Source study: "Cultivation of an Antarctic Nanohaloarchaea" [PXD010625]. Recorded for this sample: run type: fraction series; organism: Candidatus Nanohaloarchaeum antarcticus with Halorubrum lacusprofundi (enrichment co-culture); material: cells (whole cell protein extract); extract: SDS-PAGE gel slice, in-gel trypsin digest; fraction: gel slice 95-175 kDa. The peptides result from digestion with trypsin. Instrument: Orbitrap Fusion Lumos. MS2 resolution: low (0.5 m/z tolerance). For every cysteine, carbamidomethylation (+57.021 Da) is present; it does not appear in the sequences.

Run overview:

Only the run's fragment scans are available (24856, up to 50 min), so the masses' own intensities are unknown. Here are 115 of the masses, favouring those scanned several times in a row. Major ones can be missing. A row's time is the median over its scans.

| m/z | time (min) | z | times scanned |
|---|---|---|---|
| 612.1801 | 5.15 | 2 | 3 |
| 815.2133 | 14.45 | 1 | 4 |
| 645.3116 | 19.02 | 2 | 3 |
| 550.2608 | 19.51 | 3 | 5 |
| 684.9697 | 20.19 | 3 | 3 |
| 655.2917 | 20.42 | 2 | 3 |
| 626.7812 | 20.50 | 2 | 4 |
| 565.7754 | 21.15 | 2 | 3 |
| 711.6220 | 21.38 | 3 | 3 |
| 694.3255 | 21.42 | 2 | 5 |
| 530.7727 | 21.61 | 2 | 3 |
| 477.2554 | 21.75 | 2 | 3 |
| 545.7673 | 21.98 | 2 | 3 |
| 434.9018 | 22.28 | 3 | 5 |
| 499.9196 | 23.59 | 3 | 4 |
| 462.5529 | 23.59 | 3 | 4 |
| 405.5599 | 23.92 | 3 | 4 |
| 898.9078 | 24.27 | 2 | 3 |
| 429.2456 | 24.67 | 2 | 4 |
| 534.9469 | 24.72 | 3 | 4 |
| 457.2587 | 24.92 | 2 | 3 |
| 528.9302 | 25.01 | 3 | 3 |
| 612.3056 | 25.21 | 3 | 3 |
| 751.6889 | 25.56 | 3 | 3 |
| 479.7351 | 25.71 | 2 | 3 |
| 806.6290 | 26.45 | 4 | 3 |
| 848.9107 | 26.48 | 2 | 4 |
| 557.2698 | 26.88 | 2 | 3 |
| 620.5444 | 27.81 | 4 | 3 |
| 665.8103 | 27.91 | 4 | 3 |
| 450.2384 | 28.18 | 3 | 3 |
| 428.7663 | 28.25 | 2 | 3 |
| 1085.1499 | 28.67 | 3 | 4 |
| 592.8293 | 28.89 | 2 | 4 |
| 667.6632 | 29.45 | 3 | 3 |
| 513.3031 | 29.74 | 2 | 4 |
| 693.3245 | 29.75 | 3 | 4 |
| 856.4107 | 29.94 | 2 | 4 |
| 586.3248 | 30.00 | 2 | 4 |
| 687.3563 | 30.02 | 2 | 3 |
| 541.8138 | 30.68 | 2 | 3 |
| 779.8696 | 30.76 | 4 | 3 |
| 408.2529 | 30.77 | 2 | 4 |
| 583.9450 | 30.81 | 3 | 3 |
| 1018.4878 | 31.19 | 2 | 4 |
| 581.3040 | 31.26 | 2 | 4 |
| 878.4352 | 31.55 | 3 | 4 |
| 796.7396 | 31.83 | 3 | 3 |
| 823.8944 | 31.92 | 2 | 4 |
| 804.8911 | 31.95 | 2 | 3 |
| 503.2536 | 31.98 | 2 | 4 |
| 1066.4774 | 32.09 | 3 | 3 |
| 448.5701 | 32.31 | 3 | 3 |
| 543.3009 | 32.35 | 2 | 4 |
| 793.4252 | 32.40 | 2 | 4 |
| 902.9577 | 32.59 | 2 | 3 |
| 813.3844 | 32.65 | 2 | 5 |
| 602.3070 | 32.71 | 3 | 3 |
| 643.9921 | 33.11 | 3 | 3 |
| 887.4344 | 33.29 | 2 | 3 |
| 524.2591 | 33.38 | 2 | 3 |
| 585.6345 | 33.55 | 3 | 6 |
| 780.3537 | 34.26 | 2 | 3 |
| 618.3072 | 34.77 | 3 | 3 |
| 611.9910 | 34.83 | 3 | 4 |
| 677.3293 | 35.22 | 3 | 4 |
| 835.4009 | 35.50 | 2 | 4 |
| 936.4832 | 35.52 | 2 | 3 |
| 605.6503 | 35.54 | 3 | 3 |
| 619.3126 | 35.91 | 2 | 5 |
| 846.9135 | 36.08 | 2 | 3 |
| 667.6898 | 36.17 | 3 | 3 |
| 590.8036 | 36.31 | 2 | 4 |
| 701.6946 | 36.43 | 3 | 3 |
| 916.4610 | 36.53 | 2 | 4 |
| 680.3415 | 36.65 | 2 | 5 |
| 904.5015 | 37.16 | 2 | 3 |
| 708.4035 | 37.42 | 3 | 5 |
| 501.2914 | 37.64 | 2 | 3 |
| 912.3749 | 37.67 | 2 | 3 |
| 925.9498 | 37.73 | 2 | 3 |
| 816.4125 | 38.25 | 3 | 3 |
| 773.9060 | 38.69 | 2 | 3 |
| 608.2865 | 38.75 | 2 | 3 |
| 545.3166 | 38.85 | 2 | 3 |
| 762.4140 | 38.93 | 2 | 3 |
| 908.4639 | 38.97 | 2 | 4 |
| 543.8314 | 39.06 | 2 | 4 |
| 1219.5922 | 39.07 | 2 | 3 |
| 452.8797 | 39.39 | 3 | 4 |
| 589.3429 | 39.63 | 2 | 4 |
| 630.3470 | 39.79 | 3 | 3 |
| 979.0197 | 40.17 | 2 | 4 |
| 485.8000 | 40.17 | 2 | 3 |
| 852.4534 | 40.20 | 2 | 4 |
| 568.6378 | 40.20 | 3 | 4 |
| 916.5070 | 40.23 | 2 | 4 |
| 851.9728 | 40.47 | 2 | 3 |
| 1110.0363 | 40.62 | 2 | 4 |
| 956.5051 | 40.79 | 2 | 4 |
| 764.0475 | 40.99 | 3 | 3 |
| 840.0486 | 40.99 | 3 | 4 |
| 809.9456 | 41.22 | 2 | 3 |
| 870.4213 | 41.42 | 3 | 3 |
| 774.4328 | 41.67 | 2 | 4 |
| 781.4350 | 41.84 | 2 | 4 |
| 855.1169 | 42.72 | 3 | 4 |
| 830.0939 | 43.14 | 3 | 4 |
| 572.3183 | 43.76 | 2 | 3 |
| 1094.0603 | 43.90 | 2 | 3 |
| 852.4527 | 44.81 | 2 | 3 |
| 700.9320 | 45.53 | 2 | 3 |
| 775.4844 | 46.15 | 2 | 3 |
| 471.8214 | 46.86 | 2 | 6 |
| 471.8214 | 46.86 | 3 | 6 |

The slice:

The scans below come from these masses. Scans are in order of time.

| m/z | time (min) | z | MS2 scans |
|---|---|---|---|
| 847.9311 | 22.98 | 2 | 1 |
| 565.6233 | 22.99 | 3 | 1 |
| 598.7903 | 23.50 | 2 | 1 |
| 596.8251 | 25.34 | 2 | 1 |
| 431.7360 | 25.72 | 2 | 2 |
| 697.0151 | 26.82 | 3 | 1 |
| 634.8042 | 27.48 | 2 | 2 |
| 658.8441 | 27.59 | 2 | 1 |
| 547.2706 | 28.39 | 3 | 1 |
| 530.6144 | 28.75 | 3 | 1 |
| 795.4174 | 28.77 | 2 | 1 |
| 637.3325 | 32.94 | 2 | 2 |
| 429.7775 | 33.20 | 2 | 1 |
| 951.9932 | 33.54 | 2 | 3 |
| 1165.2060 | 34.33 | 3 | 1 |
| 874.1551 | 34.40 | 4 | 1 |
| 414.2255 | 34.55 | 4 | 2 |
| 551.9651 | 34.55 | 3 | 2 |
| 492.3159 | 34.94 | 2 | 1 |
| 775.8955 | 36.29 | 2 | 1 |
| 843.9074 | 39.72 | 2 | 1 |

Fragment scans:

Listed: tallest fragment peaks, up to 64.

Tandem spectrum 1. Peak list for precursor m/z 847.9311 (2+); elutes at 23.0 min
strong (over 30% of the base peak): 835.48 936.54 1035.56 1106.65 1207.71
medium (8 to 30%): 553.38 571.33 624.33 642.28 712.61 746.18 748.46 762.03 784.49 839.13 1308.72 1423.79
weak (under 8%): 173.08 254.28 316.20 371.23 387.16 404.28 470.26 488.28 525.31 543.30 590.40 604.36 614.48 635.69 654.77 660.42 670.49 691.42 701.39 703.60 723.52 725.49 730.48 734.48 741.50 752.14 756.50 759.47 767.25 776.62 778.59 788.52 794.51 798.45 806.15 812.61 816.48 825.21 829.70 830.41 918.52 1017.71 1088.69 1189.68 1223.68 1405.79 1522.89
Candidates: {"ATVDTTAVTSGTGETKR": "99%"}
Fragment matches: {"404.28": "y3", "590.40": "y5", "691.42": "y6", "748.46": "y7", "835.48": "y8", "936.54": "y9", "1035.56": "y10", "1106.65": "y11", "1207.71": "y12", "604.36": "y12++", "1308.72": "y13", "1423.79": "y14", "712.61": "y14++", "1522.89": "y15", "762.03": "y15++", "812.61": "y16++", "173.08": "b2", "387.16": "b4", "488.28": "b5", "660.42": "b7", "759.47": "b8", "730.48": "y7-H2O", "918.52": "y9-H2O", "1017.71": "y10-H2O", "1088.69": "y11-H2O", "1189.68": "y12-H2O", "1405.79": "y14-H2O", "254.28": "b3-H2O", "470.26": "b5-H2O", "571.33": "b6-H2O", "642.28": "b7-H2O", "741.50": "b8-H2O", "839.13": "precursor-H2O++"}

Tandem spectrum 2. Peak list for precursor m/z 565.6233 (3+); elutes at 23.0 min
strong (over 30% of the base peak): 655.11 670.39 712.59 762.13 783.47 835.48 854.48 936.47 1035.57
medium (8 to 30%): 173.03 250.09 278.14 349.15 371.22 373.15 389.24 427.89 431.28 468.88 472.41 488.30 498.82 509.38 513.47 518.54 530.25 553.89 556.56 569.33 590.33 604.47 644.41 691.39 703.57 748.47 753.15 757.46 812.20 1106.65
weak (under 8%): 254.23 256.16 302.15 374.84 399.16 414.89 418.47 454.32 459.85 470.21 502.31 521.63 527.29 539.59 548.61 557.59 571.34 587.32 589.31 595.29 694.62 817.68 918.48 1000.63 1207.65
Same neutral mass as scan 1, in a different charge state and at about the same time. Shared peaks include scan 1's y8, y9, y10, y11, y12, y12++, y14++ and y15++.
Candidates: {"ATVDTTAVTSGTGETKR": "99%"}
Fragment matches: {"590.33": "y5", "691.39": "y6", "748.47": "y7", "374.84": "y7++", "835.48": "y8", "418.47": "y8++", "936.47": "y9", "468.88": "y9++", "1035.57": "y10", "518.54": "y10++", "1106.65": "y11", "1207.65": "y12", "604.47": "y12++", "655.11": "y13++", "712.59": "y14++", "762.13": "y15++", "173.03": "b2", "488.30": "b5", "589.31": "b6", "918.48": "y9-H2O", "459.85": "y9-H2O++", "509.38": "y10-H2O++", "703.57": "y14-H2O++", "753.15": "y15-H2O++", "254.23": "b3-H2O", "470.21": "b5-H2O", "571.34": "b6-H2O", "371.22": "b8-H2O++"}

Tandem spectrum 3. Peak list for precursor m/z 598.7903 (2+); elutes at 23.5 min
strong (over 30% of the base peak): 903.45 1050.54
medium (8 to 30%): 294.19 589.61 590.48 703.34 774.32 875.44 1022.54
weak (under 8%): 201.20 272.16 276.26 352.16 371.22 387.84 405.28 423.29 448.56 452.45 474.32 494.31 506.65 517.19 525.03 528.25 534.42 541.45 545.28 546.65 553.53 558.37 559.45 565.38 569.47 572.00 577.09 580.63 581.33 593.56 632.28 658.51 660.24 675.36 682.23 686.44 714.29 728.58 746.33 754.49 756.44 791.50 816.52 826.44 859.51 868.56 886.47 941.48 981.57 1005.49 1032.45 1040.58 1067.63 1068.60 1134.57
Candidates: {"RVDTCAAEFK": "99%"}
Fragment matches: {"294.19": "y2", "423.29": "y3", "494.31": "y4", "565.38": "y5", "826.44": "y7", "941.48": "y8", "1040.58": "y9", "371.22": "b3", "632.28": "b5", "703.34": "b6", "774.32": "b7", "903.45": "b8", "1050.54": "b9", "276.26": "y2-H2O", "405.28": "y3-H2O", "756.44": "b7-H2O", "886.47": "b8-NH3", "1032.45": "b9-H2O", "675.36": "a6", "875.44": "a8", "1022.54": "a9 or y9-H2O", "589.61": "precursor-H2O++"}

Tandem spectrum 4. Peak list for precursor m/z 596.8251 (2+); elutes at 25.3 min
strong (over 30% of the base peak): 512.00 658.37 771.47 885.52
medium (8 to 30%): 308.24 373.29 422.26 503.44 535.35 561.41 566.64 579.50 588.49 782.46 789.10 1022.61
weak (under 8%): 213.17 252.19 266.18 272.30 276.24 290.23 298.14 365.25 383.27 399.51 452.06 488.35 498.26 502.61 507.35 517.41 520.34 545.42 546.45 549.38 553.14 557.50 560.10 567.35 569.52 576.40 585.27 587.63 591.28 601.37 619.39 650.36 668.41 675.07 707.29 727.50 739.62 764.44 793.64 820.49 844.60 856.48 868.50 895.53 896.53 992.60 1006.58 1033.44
Candidates: {"AVHNIGLDTPR": "99%"}
Fragment matches: {"272.30": "y2", "373.29": "y3", "488.35": "y4", "601.37": "y5", "658.37": "y6", "771.47": "y7", "885.52": "y8", "1022.61": "y9", "512.00": "y9++", "561.41": "y10++", "308.24": "b3", "422.26": "b4", "535.35": "b5", "820.49": "b8", "868.50": "y8-NH3", "290.23": "b3-H2O", "517.41": "b5-H2O", "507.35": "a5"}

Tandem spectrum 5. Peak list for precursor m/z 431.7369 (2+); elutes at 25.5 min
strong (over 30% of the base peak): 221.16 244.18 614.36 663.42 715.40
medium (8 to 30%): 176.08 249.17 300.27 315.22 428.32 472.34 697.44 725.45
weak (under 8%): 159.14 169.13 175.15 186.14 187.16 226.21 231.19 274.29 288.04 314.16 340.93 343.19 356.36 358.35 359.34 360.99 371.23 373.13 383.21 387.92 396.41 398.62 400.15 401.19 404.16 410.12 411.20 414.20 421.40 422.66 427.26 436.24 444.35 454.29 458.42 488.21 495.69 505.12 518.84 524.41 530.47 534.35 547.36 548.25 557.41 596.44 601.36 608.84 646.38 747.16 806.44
Candidates: {"FTGELAPK": "99%"}
Fragment matches: {"244.18": "y2", "315.22": "y3", "428.32": "y4", "557.41": "y5", "614.36": "y6", "715.40": "y7", "249.17": "b2", "226.21": "y2-H2O", "596.44": "y6-H2O", "697.44": "y7-H2O", "231.19": "b2-H2O", "601.36": "b6-H2O", "221.16": "a2"}

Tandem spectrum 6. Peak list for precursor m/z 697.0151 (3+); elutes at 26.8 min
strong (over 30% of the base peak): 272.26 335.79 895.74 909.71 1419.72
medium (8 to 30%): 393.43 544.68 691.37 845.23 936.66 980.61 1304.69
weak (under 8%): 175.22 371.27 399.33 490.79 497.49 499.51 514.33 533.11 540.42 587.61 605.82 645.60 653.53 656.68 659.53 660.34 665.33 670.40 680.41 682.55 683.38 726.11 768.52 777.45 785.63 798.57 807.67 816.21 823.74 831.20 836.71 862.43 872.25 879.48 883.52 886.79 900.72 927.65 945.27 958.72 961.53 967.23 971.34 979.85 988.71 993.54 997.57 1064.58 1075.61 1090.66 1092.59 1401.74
Candidates: {"LSEEYRTNVPDDLREPR": "99%"}
Fragment matches: {"175.22": "y1", "272.26": "y2", "335.79": "y5++", "393.43": "y6++", "997.57": "y8", "499.51": "y8++", "656.68": "y11++", "544.68": "y13+++", "988.71": "y16++", "879.48": "b7", "993.54": "b8", "1092.59": "b9", "1304.69": "b11", "1419.72": "b12", "845.23": "b14++", "909.71": "b15++", "1401.74": "b12-H2O", "691.37": "precursor-H2O+++"}

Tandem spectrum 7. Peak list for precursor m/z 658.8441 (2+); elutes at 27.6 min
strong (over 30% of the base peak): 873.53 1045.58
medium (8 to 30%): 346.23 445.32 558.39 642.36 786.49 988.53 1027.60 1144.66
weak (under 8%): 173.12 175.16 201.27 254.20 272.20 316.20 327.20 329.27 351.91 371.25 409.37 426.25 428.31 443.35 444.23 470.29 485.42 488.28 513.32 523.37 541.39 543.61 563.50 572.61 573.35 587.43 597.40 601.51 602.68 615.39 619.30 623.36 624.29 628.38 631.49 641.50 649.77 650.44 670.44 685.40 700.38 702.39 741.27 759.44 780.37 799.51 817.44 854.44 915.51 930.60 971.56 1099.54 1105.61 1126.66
Candidates: {"ATVGDSEVLVGNR": "99%"}
Fragment matches: {"175.16": "y1", "346.23": "y3", "445.32": "y4", "558.39": "y5", "786.49": "y7", "873.53": "y8", "988.53": "y9", "1045.58": "y10", "523.37": "y10++", "1144.66": "y11", "173.12": "b2", "444.23": "b5", "759.44": "b8", "1027.60": "y10-H2O", "1126.66": "y11-H2O", "254.20": "b3-H2O", "426.25": "b5-H2O", "513.32": "b6-H2O", "642.36": "b7-H2O", "854.44": "b9-H2O"}

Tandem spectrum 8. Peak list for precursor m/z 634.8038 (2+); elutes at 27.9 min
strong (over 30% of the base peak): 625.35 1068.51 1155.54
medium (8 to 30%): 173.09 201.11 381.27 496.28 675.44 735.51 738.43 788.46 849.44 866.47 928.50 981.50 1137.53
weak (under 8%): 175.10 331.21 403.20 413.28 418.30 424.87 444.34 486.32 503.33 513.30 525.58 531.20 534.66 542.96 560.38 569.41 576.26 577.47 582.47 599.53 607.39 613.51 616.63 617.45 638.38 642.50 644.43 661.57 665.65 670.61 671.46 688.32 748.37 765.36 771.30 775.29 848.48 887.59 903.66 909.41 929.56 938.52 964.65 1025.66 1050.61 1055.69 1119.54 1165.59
Candidates: {"ISSDQIEDYAK": "99%"}
Fragment matches: {"381.27": "y3", "496.28": "y4", "625.35": "y5", "738.43": "y6", "866.47": "y7", "981.50": "y8", "1068.51": "y9", "1155.54": "y10", "201.11": "b2", "403.20": "b4", "531.20": "b5", "644.43": "b6", "607.39": "y5-H2O", "848.48": "y7-H2O", "849.44": "y7-NH3", "1050.61": "y9-H2O", "1137.53": "y10-H2O", "513.30": "b5-H2O", "173.09": "a2", "503.33": "a5"}

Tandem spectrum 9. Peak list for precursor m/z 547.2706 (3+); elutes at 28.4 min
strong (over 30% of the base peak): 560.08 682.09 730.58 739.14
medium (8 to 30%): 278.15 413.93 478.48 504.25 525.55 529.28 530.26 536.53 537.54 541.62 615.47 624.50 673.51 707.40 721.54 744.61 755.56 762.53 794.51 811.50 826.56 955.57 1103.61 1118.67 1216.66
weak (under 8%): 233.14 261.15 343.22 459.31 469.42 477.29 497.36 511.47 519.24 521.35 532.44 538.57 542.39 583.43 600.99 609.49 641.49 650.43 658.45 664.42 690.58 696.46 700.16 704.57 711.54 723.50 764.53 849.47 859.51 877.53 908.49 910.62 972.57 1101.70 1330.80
Candidates: {"YNDEYEAPRELIK": "99%"}
Fragment matches: {"658.45": "y5", "755.56": "y6", "826.56": "y7", "413.93": "y7++", "955.57": "y8", "478.48": "y8++", "1118.67": "y9", "560.08": "y9++", "624.50": "y10++", "682.09": "y11++", "739.14": "y12++", "278.15": "b2", "641.49": "y5-NH3", "469.42": "y8-H2O++", "615.47": "y10-H2O++", "261.15": "b2-NH3", "504.25": "b4-H2O", "541.62": "precursor-H2O+++"}

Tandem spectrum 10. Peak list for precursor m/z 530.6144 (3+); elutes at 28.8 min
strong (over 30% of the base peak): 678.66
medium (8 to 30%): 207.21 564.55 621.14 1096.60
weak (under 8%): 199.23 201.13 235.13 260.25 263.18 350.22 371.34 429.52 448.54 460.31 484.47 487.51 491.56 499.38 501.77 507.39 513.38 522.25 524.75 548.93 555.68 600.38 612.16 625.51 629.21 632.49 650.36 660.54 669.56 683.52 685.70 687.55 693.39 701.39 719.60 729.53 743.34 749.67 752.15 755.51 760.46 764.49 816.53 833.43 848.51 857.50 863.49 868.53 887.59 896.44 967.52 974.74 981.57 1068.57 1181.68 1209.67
Candidates: {"SFDINRPGATAAELK": "99%"}
Fragment matches: {"260.25": "y2", "857.50": "y9", "564.55": "y11++", "621.14": "y12++", "678.66": "y13++", "752.15": "y14++", "235.13": "b2", "350.22": "b3", "669.56": "y13-H2O++", "207.21": "a2"}

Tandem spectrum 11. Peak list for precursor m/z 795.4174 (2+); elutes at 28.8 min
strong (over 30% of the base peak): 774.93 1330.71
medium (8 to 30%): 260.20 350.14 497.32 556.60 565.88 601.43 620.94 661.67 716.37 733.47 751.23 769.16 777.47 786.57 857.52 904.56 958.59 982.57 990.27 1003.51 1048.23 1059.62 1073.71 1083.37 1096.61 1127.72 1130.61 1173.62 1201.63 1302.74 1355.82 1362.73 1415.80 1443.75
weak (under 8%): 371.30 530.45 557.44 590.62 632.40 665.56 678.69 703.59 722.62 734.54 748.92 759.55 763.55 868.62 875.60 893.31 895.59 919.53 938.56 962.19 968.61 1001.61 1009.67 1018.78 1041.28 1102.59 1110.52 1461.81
Same neutral mass as scan 10, at another charge and at about the same time. Recurring here: scan 10's b3, y2, y9 and y12++.
Candidates: {"SFDINRPGATAAELK": "99%"}
Fragment matches: {"260.20": "y2", "632.40": "y6", "857.52": "y9", "1127.72": "y11", "620.94": "y12++", "1355.82": "y13", "350.14": "b3", "733.47": "b6", "958.59": "b9", "1059.62": "b10", "530.45": "b10++", "1130.61": "b11", "565.88": "b11++", "1201.63": "b12", "601.43": "b12++", "1330.71": "b13", "1443.75": "b14", "371.30": "y3-H2O", "716.37": "b6-NH3", "1102.59": "a11", "1173.62": "a12", "1415.80": "a14", "786.57": "precursor-H2O++", "734.54": "b6 isotope"}

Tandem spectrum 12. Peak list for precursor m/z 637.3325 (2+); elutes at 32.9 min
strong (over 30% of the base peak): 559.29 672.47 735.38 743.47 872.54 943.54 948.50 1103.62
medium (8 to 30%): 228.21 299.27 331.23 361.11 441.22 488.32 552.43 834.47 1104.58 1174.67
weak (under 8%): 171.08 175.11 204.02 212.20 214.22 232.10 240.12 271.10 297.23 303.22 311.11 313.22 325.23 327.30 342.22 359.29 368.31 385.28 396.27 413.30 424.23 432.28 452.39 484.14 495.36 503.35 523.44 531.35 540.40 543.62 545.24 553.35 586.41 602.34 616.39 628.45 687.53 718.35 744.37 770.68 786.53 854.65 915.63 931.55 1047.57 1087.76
Candidates: {"VACAEALAELAR": "99%"}
Fragment matches: {"175.11": "y1", "359.29": "y3", "488.32": "y4", "559.29": "y5", "672.47": "y6", "743.47": "y7", "872.54": "y8", "943.54": "y9", "1103.62": "y10", "552.43": "y10++", "1174.67": "y11", "171.08": "b2", "331.23": "b3", "531.35": "b5", "602.34": "b6", "786.53": "b8", "228.21": "y2-H2O", "342.22": "y3-NH3", "313.22": "b3-H2O", "303.22": "a3", "503.35": "a5", "628.45": "precursor-H2O++", "744.37": "y7 isotope", "1104.58": "y10 isotope"}

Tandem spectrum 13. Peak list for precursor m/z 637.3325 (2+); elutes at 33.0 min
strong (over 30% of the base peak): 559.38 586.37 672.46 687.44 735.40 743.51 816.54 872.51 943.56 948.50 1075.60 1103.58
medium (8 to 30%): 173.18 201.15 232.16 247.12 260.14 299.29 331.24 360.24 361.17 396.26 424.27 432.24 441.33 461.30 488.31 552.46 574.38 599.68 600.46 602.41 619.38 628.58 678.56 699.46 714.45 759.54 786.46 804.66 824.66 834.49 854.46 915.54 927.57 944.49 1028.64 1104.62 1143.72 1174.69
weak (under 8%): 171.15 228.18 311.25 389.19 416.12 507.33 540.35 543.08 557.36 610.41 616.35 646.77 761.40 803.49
The same precursor as scan 12 and at about the same time. The peaks in common include that scan's y5, y6, y7, y8, y9, y10, y10++ and y11.
Candidates: {"VACAEALAELAR": "99%"}
Fragment matches: {"488.31": "y4", "559.38": "y5", "672.46": "y6", "743.51": "y7", "872.51": "y8", "943.56": "y9", "1103.58": "y10", "552.46": "y10++", "1174.69": "y11", "171.15": "b2", "331.24": "b3", "602.41": "b6", "786.46": "b8", "915.54": "b9", "1028.64": "b10", "228.18": "y2-H2O", "628.58": "precursor-H2O++", "944.49": "y9 isotope", "1104.62": "y10 isotope"}

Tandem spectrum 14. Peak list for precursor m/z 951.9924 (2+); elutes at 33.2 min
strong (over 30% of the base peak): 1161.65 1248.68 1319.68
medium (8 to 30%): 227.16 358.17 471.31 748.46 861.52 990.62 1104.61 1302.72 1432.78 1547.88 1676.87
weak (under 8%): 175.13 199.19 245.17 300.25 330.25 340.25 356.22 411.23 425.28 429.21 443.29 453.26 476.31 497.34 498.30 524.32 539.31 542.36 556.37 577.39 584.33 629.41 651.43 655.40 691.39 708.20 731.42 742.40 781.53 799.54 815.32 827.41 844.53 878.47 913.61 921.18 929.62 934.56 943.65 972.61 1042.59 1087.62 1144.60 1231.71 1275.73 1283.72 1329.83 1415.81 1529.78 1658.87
Candidates: {"LLEDIASGNELGNTSTLR": "99%"}
Fragment matches: {"175.13": "y1", "476.31": "y4", "577.39": "y5", "691.39": "y6", "748.46": "y7", "861.52": "y8", "990.62": "y9", "1104.61": "y10", "1161.65": "y11", "1248.68": "y12", "1319.68": "y13", "1432.78": "y14", "1547.88": "y15", "1676.87": "y16", "227.16": "b2", "356.22": "b3", "471.31": "b4", "584.33": "b5", "655.40": "b6", "742.40": "b7", "799.54": "b8", "913.61": "b9", "1042.59": "b10", "731.42": "y7-NH3", "844.53": "y8-NH3", "972.61": "y9-H2O", "1087.62": "y10-NH3", "1144.60": "y11-NH3", "1231.71": "y12-NH3", "1302.72": "y13-NH3", "1415.81": "y14-NH3", "1529.78": "y15-H2O", "1658.87": "y16-H2O", "453.26": "b4-H2O", "781.53": "b8-H2O", "199.19": "a2", "443.29": "a4", "556.37": "a5"}

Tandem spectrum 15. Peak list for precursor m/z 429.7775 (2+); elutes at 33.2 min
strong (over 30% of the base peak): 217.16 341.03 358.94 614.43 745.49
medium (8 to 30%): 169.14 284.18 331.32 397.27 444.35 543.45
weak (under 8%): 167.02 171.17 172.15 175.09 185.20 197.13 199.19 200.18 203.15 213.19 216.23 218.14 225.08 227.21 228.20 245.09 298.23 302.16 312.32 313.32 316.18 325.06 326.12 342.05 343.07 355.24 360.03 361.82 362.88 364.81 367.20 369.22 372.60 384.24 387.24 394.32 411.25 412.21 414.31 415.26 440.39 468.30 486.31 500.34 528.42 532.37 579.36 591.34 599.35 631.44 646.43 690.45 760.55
Candidates: {"IMAVLLAK": "99%"}
Fragment matches: {"218.14": "y2", "331.32": "y3", "444.35": "y4", "543.45": "y5", "614.43": "y6", "745.49": "y7", "245.09": "b2", "316.18": "b3", "415.26": "b4", "528.42": "b5", "227.21": "b2-H2O", "298.23": "b3-H2O", "397.27": "b4-H2O", "217.16": "a2", "387.24": "a4", "500.34": "a5"}

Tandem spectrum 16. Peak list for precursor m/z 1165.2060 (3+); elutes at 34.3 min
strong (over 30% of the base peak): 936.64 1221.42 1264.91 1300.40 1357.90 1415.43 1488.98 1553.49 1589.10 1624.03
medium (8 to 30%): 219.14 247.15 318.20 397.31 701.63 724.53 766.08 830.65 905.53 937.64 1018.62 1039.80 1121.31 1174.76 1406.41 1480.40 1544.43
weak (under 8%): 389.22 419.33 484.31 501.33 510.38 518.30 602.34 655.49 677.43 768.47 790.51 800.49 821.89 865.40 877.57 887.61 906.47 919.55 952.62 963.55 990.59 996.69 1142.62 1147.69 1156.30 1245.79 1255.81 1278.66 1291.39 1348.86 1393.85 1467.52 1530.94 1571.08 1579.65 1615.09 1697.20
Candidates: {"VFAAEFDDASLSYSESDEERAPNYVVTPTGAR": "99%"}
Fragment matches: {"501.33": "y5", "602.34": "y6", "800.49": "y8", "963.55": "y9", "1174.76": "y11", "1245.79": "y12", "1530.94": "y14", "766.08": "y14++", "830.65": "y15++", "1039.80": "y19++", "1121.31": "y20++", "1221.42": "y22++", "1264.91": "y23++", "1300.40": "y24++", "1357.90": "y25++", "905.53": "y25+++", "1415.43": "y26++", "1488.98": "y27++", "1553.49": "y28++", "1589.10": "y29++", "247.15": "b2", "318.20": "b3", "389.22": "b4", "518.30": "b5", "484.31": "y5-NH3", "1255.81": "y23-H2O++", "1348.86": "y25-H2O++", "1406.41": "y26-H2O++", "1544.43": "y28-H2O++", "877.57": "b8-H2O", "219.14": "a2", "701.63": "y7 or y13++"}

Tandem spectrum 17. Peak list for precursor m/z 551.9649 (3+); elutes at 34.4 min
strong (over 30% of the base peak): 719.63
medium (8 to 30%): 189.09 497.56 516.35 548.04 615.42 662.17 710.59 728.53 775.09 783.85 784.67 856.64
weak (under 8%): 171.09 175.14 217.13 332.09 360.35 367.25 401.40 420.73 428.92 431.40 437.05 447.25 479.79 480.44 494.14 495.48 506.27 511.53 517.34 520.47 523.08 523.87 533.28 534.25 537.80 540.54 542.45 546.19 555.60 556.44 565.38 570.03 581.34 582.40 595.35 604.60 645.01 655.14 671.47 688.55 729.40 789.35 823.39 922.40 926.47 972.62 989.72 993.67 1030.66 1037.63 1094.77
Candidates: {"SEDDLTHKLVDIIR": "99%"}
Fragment matches: {"401.40": "y3", "516.35": "y4", "615.42": "y5", "728.53": "y6", "856.64": "y7", "428.92": "y7++", "993.67": "y8", "497.56": "y8++", "548.04": "y9++", "604.60": "y10++", "662.17": "y11++", "719.63": "y12++", "783.85": "y13++", "217.13": "b2", "447.25": "b4", "926.47": "b8", "520.47": "b9++", "775.09": "y13-H2O++", "189.09": "a2", "710.59": "y12-H2O++ or y6-H2O", "546.19": "precursor-H2O+++", "517.34": "y4 isotope", "729.40": "y6 isotope"}

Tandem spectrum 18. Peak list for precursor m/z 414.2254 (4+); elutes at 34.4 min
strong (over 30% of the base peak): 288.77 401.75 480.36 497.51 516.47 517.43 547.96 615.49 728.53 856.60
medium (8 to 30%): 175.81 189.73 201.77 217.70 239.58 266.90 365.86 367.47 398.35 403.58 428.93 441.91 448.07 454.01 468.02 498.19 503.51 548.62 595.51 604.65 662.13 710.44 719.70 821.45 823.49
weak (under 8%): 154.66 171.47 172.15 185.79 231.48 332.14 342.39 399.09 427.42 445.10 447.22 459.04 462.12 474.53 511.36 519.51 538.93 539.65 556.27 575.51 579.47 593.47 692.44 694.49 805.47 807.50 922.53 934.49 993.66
The same neutral mass as scan 17, at another charge and at about the same time. Recurring here: scan 17's y7, y7++, y8, y8++, y9++, y10++, y11++ and y12++.
Candidates: {"SEDDLTHKLVDIIR": "99%"}
Fragment matches: {"516.47": "y4", "615.49": "y5", "728.53": "y6", "856.60": "y7", "428.93": "y7++", "993.66": "y8", "497.51": "y8++", "547.96": "y9++", "365.86": "y9+++", "604.65": "y10++", "403.58": "y10+++", "662.13": "y11++", "441.91": "y11+++", "719.70": "y12++", "480.36": "y12+++", "332.14": "b3", "447.22": "b4", "538.93": "y9-H2O++", "595.51": "y10-H2O++", "511.36": "b9-H2O++", "517.43": "y4 isotope"}

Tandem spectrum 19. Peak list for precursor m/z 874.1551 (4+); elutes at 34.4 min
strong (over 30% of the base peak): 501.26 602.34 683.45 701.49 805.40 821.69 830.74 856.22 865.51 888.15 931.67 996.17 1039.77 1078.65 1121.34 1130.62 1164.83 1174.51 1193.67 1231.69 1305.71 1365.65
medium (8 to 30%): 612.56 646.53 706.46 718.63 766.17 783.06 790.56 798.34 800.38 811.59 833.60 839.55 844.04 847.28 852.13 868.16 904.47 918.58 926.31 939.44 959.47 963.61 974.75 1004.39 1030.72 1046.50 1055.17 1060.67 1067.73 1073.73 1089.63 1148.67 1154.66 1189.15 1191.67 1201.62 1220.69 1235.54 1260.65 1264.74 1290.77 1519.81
The same neutral mass as scan 16, at another charge and at about the same time. Recurring here: scan 16's y6, y8, y9, y11, y14++, y19++, y20++ and y23++.
Candidates: {"VFAAEFDDASLSYSESDEERAPNYVVTPTGAR": "99%"}
Fragment matches: {"501.26": "y5", "602.34": "y6", "701.49": "y7", "800.38": "y8", "963.61": "y9", "1174.51": "y11", "766.17": "y14++", "888.15": "y16++", "931.67": "y17++", "996.17": "y18++", "1039.77": "y19++", "1121.34": "y20++", "1164.83": "y21++", "1264.74": "y23++", "1235.54": "b12-H2O"}

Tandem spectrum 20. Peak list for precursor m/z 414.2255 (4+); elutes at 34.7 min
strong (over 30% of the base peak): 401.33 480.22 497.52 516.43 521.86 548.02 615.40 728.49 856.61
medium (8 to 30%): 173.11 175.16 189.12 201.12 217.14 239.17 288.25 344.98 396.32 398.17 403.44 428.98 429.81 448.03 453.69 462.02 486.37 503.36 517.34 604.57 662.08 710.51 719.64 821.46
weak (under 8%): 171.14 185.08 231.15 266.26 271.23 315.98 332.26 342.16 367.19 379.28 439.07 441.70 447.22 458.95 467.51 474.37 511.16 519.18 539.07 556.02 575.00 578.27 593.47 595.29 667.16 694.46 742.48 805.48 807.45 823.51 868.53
The same neutral mass as scan 17, in a different charge state and at about the same time. The peaks in common include scan 17's y6, y7, y7++, y8++, y9++, y10++, y11++ and y12++.
Candidates: {"SEDDLTHKLVDIIR": "99%"}
Fragment matches: {"175.16": "y1", "288.25": "y2", "401.33": "y3", "201.12": "y3++", "516.43": "y4", "615.40": "y5", "728.49": "y6", "856.61": "y7", "428.98": "y7++", "497.52": "y8++", "548.02": "y9++", "604.57": "y10++", "403.44": "y10+++", "662.08": "y11++", "719.64": "y12++", "480.22": "y12+++", "217.14": "b2", "447.22": "b4", "271.23": "y2-NH3", "189.12": "a2", "710.51": "y6-H2O or y12-H2O++", "517.34": "y4 isotope"}

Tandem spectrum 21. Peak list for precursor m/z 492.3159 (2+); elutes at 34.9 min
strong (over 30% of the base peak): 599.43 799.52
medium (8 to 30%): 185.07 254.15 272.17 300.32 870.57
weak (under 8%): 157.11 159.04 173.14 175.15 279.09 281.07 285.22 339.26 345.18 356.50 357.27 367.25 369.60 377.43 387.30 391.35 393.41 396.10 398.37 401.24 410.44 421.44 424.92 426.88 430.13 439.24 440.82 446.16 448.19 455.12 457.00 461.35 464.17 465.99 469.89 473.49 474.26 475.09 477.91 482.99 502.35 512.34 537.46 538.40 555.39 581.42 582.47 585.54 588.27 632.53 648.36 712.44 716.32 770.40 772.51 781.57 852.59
Candidates: {"LASIPTLLR": "99%"}
Fragment matches: {"175.15": "y1", "502.35": "y4", "599.43": "y5", "300.32": "y5++", "712.44": "y6", "799.52": "y7", "870.57": "y8", "185.07": "b2", "272.17": "b3", "581.42": "y5-H2O", "254.15": "b3-H2O", "367.25": "b4-H2O", "555.39": "a6"}

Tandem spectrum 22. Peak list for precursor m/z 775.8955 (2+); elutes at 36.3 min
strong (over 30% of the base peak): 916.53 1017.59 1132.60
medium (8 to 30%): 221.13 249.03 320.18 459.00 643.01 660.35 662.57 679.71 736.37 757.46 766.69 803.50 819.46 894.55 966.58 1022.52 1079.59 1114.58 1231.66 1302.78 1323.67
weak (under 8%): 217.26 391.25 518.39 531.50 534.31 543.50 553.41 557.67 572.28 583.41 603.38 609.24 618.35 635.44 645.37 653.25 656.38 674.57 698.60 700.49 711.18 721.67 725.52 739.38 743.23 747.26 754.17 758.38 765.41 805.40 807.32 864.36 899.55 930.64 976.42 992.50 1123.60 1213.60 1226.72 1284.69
Candidates: {"TFAVDTPPLFASER": "99%"}
Fragment matches: {"609.24": "y5", "819.46": "y7", "916.53": "y8", "459.00": "y8++", "1017.59": "y9", "1132.60": "y10", "1231.66": "y11", "1302.78": "y12", "725.52": "y13++", "249.03": "b2", "320.18": "b3", "534.31": "b5", "635.44": "b6", "899.55": "y8-NH3", "1114.58": "y10-H2O", "1213.60": "y11-H2O", "1284.69": "y12-H2O", "643.01": "y12-H2O++", "618.35": "b6-NH3", "221.13": "a2", "766.69": "precursor-H2O++"}

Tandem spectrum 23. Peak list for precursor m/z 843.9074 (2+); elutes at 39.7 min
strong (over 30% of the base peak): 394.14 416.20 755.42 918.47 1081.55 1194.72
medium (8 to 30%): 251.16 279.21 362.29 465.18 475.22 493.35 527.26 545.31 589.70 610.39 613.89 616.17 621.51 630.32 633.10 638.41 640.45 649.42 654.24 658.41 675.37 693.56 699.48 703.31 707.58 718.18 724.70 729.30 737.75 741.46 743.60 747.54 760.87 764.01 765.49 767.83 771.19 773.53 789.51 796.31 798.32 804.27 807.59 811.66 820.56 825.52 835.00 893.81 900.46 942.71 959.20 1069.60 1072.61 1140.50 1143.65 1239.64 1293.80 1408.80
Candidates: {"MFDVLYYPLEGPDK": "99%"}
Fragment matches: {"416.20": "y4", "545.31": "y5", "658.41": "y6", "755.42": "y7", "918.47": "y8", "1081.55": "y9", "1194.72": "y10", "1293.80": "y11", "1408.80": "y12", "279.21": "b2", "394.14": "b3", "493.35": "b4", "527.26": "y5-H2O", "900.46": "y8-H2O", "475.22": "b4-H2O", "251.16": "a2", "465.18": "a4", "741.46": "a6", "835.00": "precursor-H2O++"}

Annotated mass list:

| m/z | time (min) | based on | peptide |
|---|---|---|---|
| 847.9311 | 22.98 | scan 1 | ATVDTTAVTSGTGETKR |
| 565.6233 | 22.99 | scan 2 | ATVDTTAVTSGTGETKR |
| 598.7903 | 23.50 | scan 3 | RVDTCAAEFK |
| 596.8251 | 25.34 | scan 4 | AVHNIGLDTPR |
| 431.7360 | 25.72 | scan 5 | FTGELAPK |
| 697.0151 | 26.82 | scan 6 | LSEEYRTNVPDDLREPR |
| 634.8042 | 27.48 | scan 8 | ISSDQIEDYAK |
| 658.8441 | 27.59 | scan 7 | ATVGDSEVLVGNR |
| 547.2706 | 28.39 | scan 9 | YNDEYEAPRELIK |
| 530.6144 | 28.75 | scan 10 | SFDINRPGATAAELK |
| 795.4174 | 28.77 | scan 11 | SFDINRPGATAAELK |
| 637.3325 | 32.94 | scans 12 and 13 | VACAEALAELAR |
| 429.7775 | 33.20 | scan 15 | IMAVLLAK |
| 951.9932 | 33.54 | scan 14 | LLEDIASGNELGNTSTLR |
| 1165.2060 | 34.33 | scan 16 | VFAAEFDDASLSYSESDEERAPNYVVTPTGAR |
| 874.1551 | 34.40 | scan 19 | VFAAEFDDASLSYSESDEERAPNYVVTPTGAR |
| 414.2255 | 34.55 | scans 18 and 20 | SEDDLTHKLVDIIR |
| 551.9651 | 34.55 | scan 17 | SEDDLTHKLVDIIR |
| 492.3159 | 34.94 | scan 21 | LASIPTLLR |
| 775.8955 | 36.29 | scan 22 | TFAVDTPPLFASER |
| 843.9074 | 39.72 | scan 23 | MFDVLYYPLEGPDK |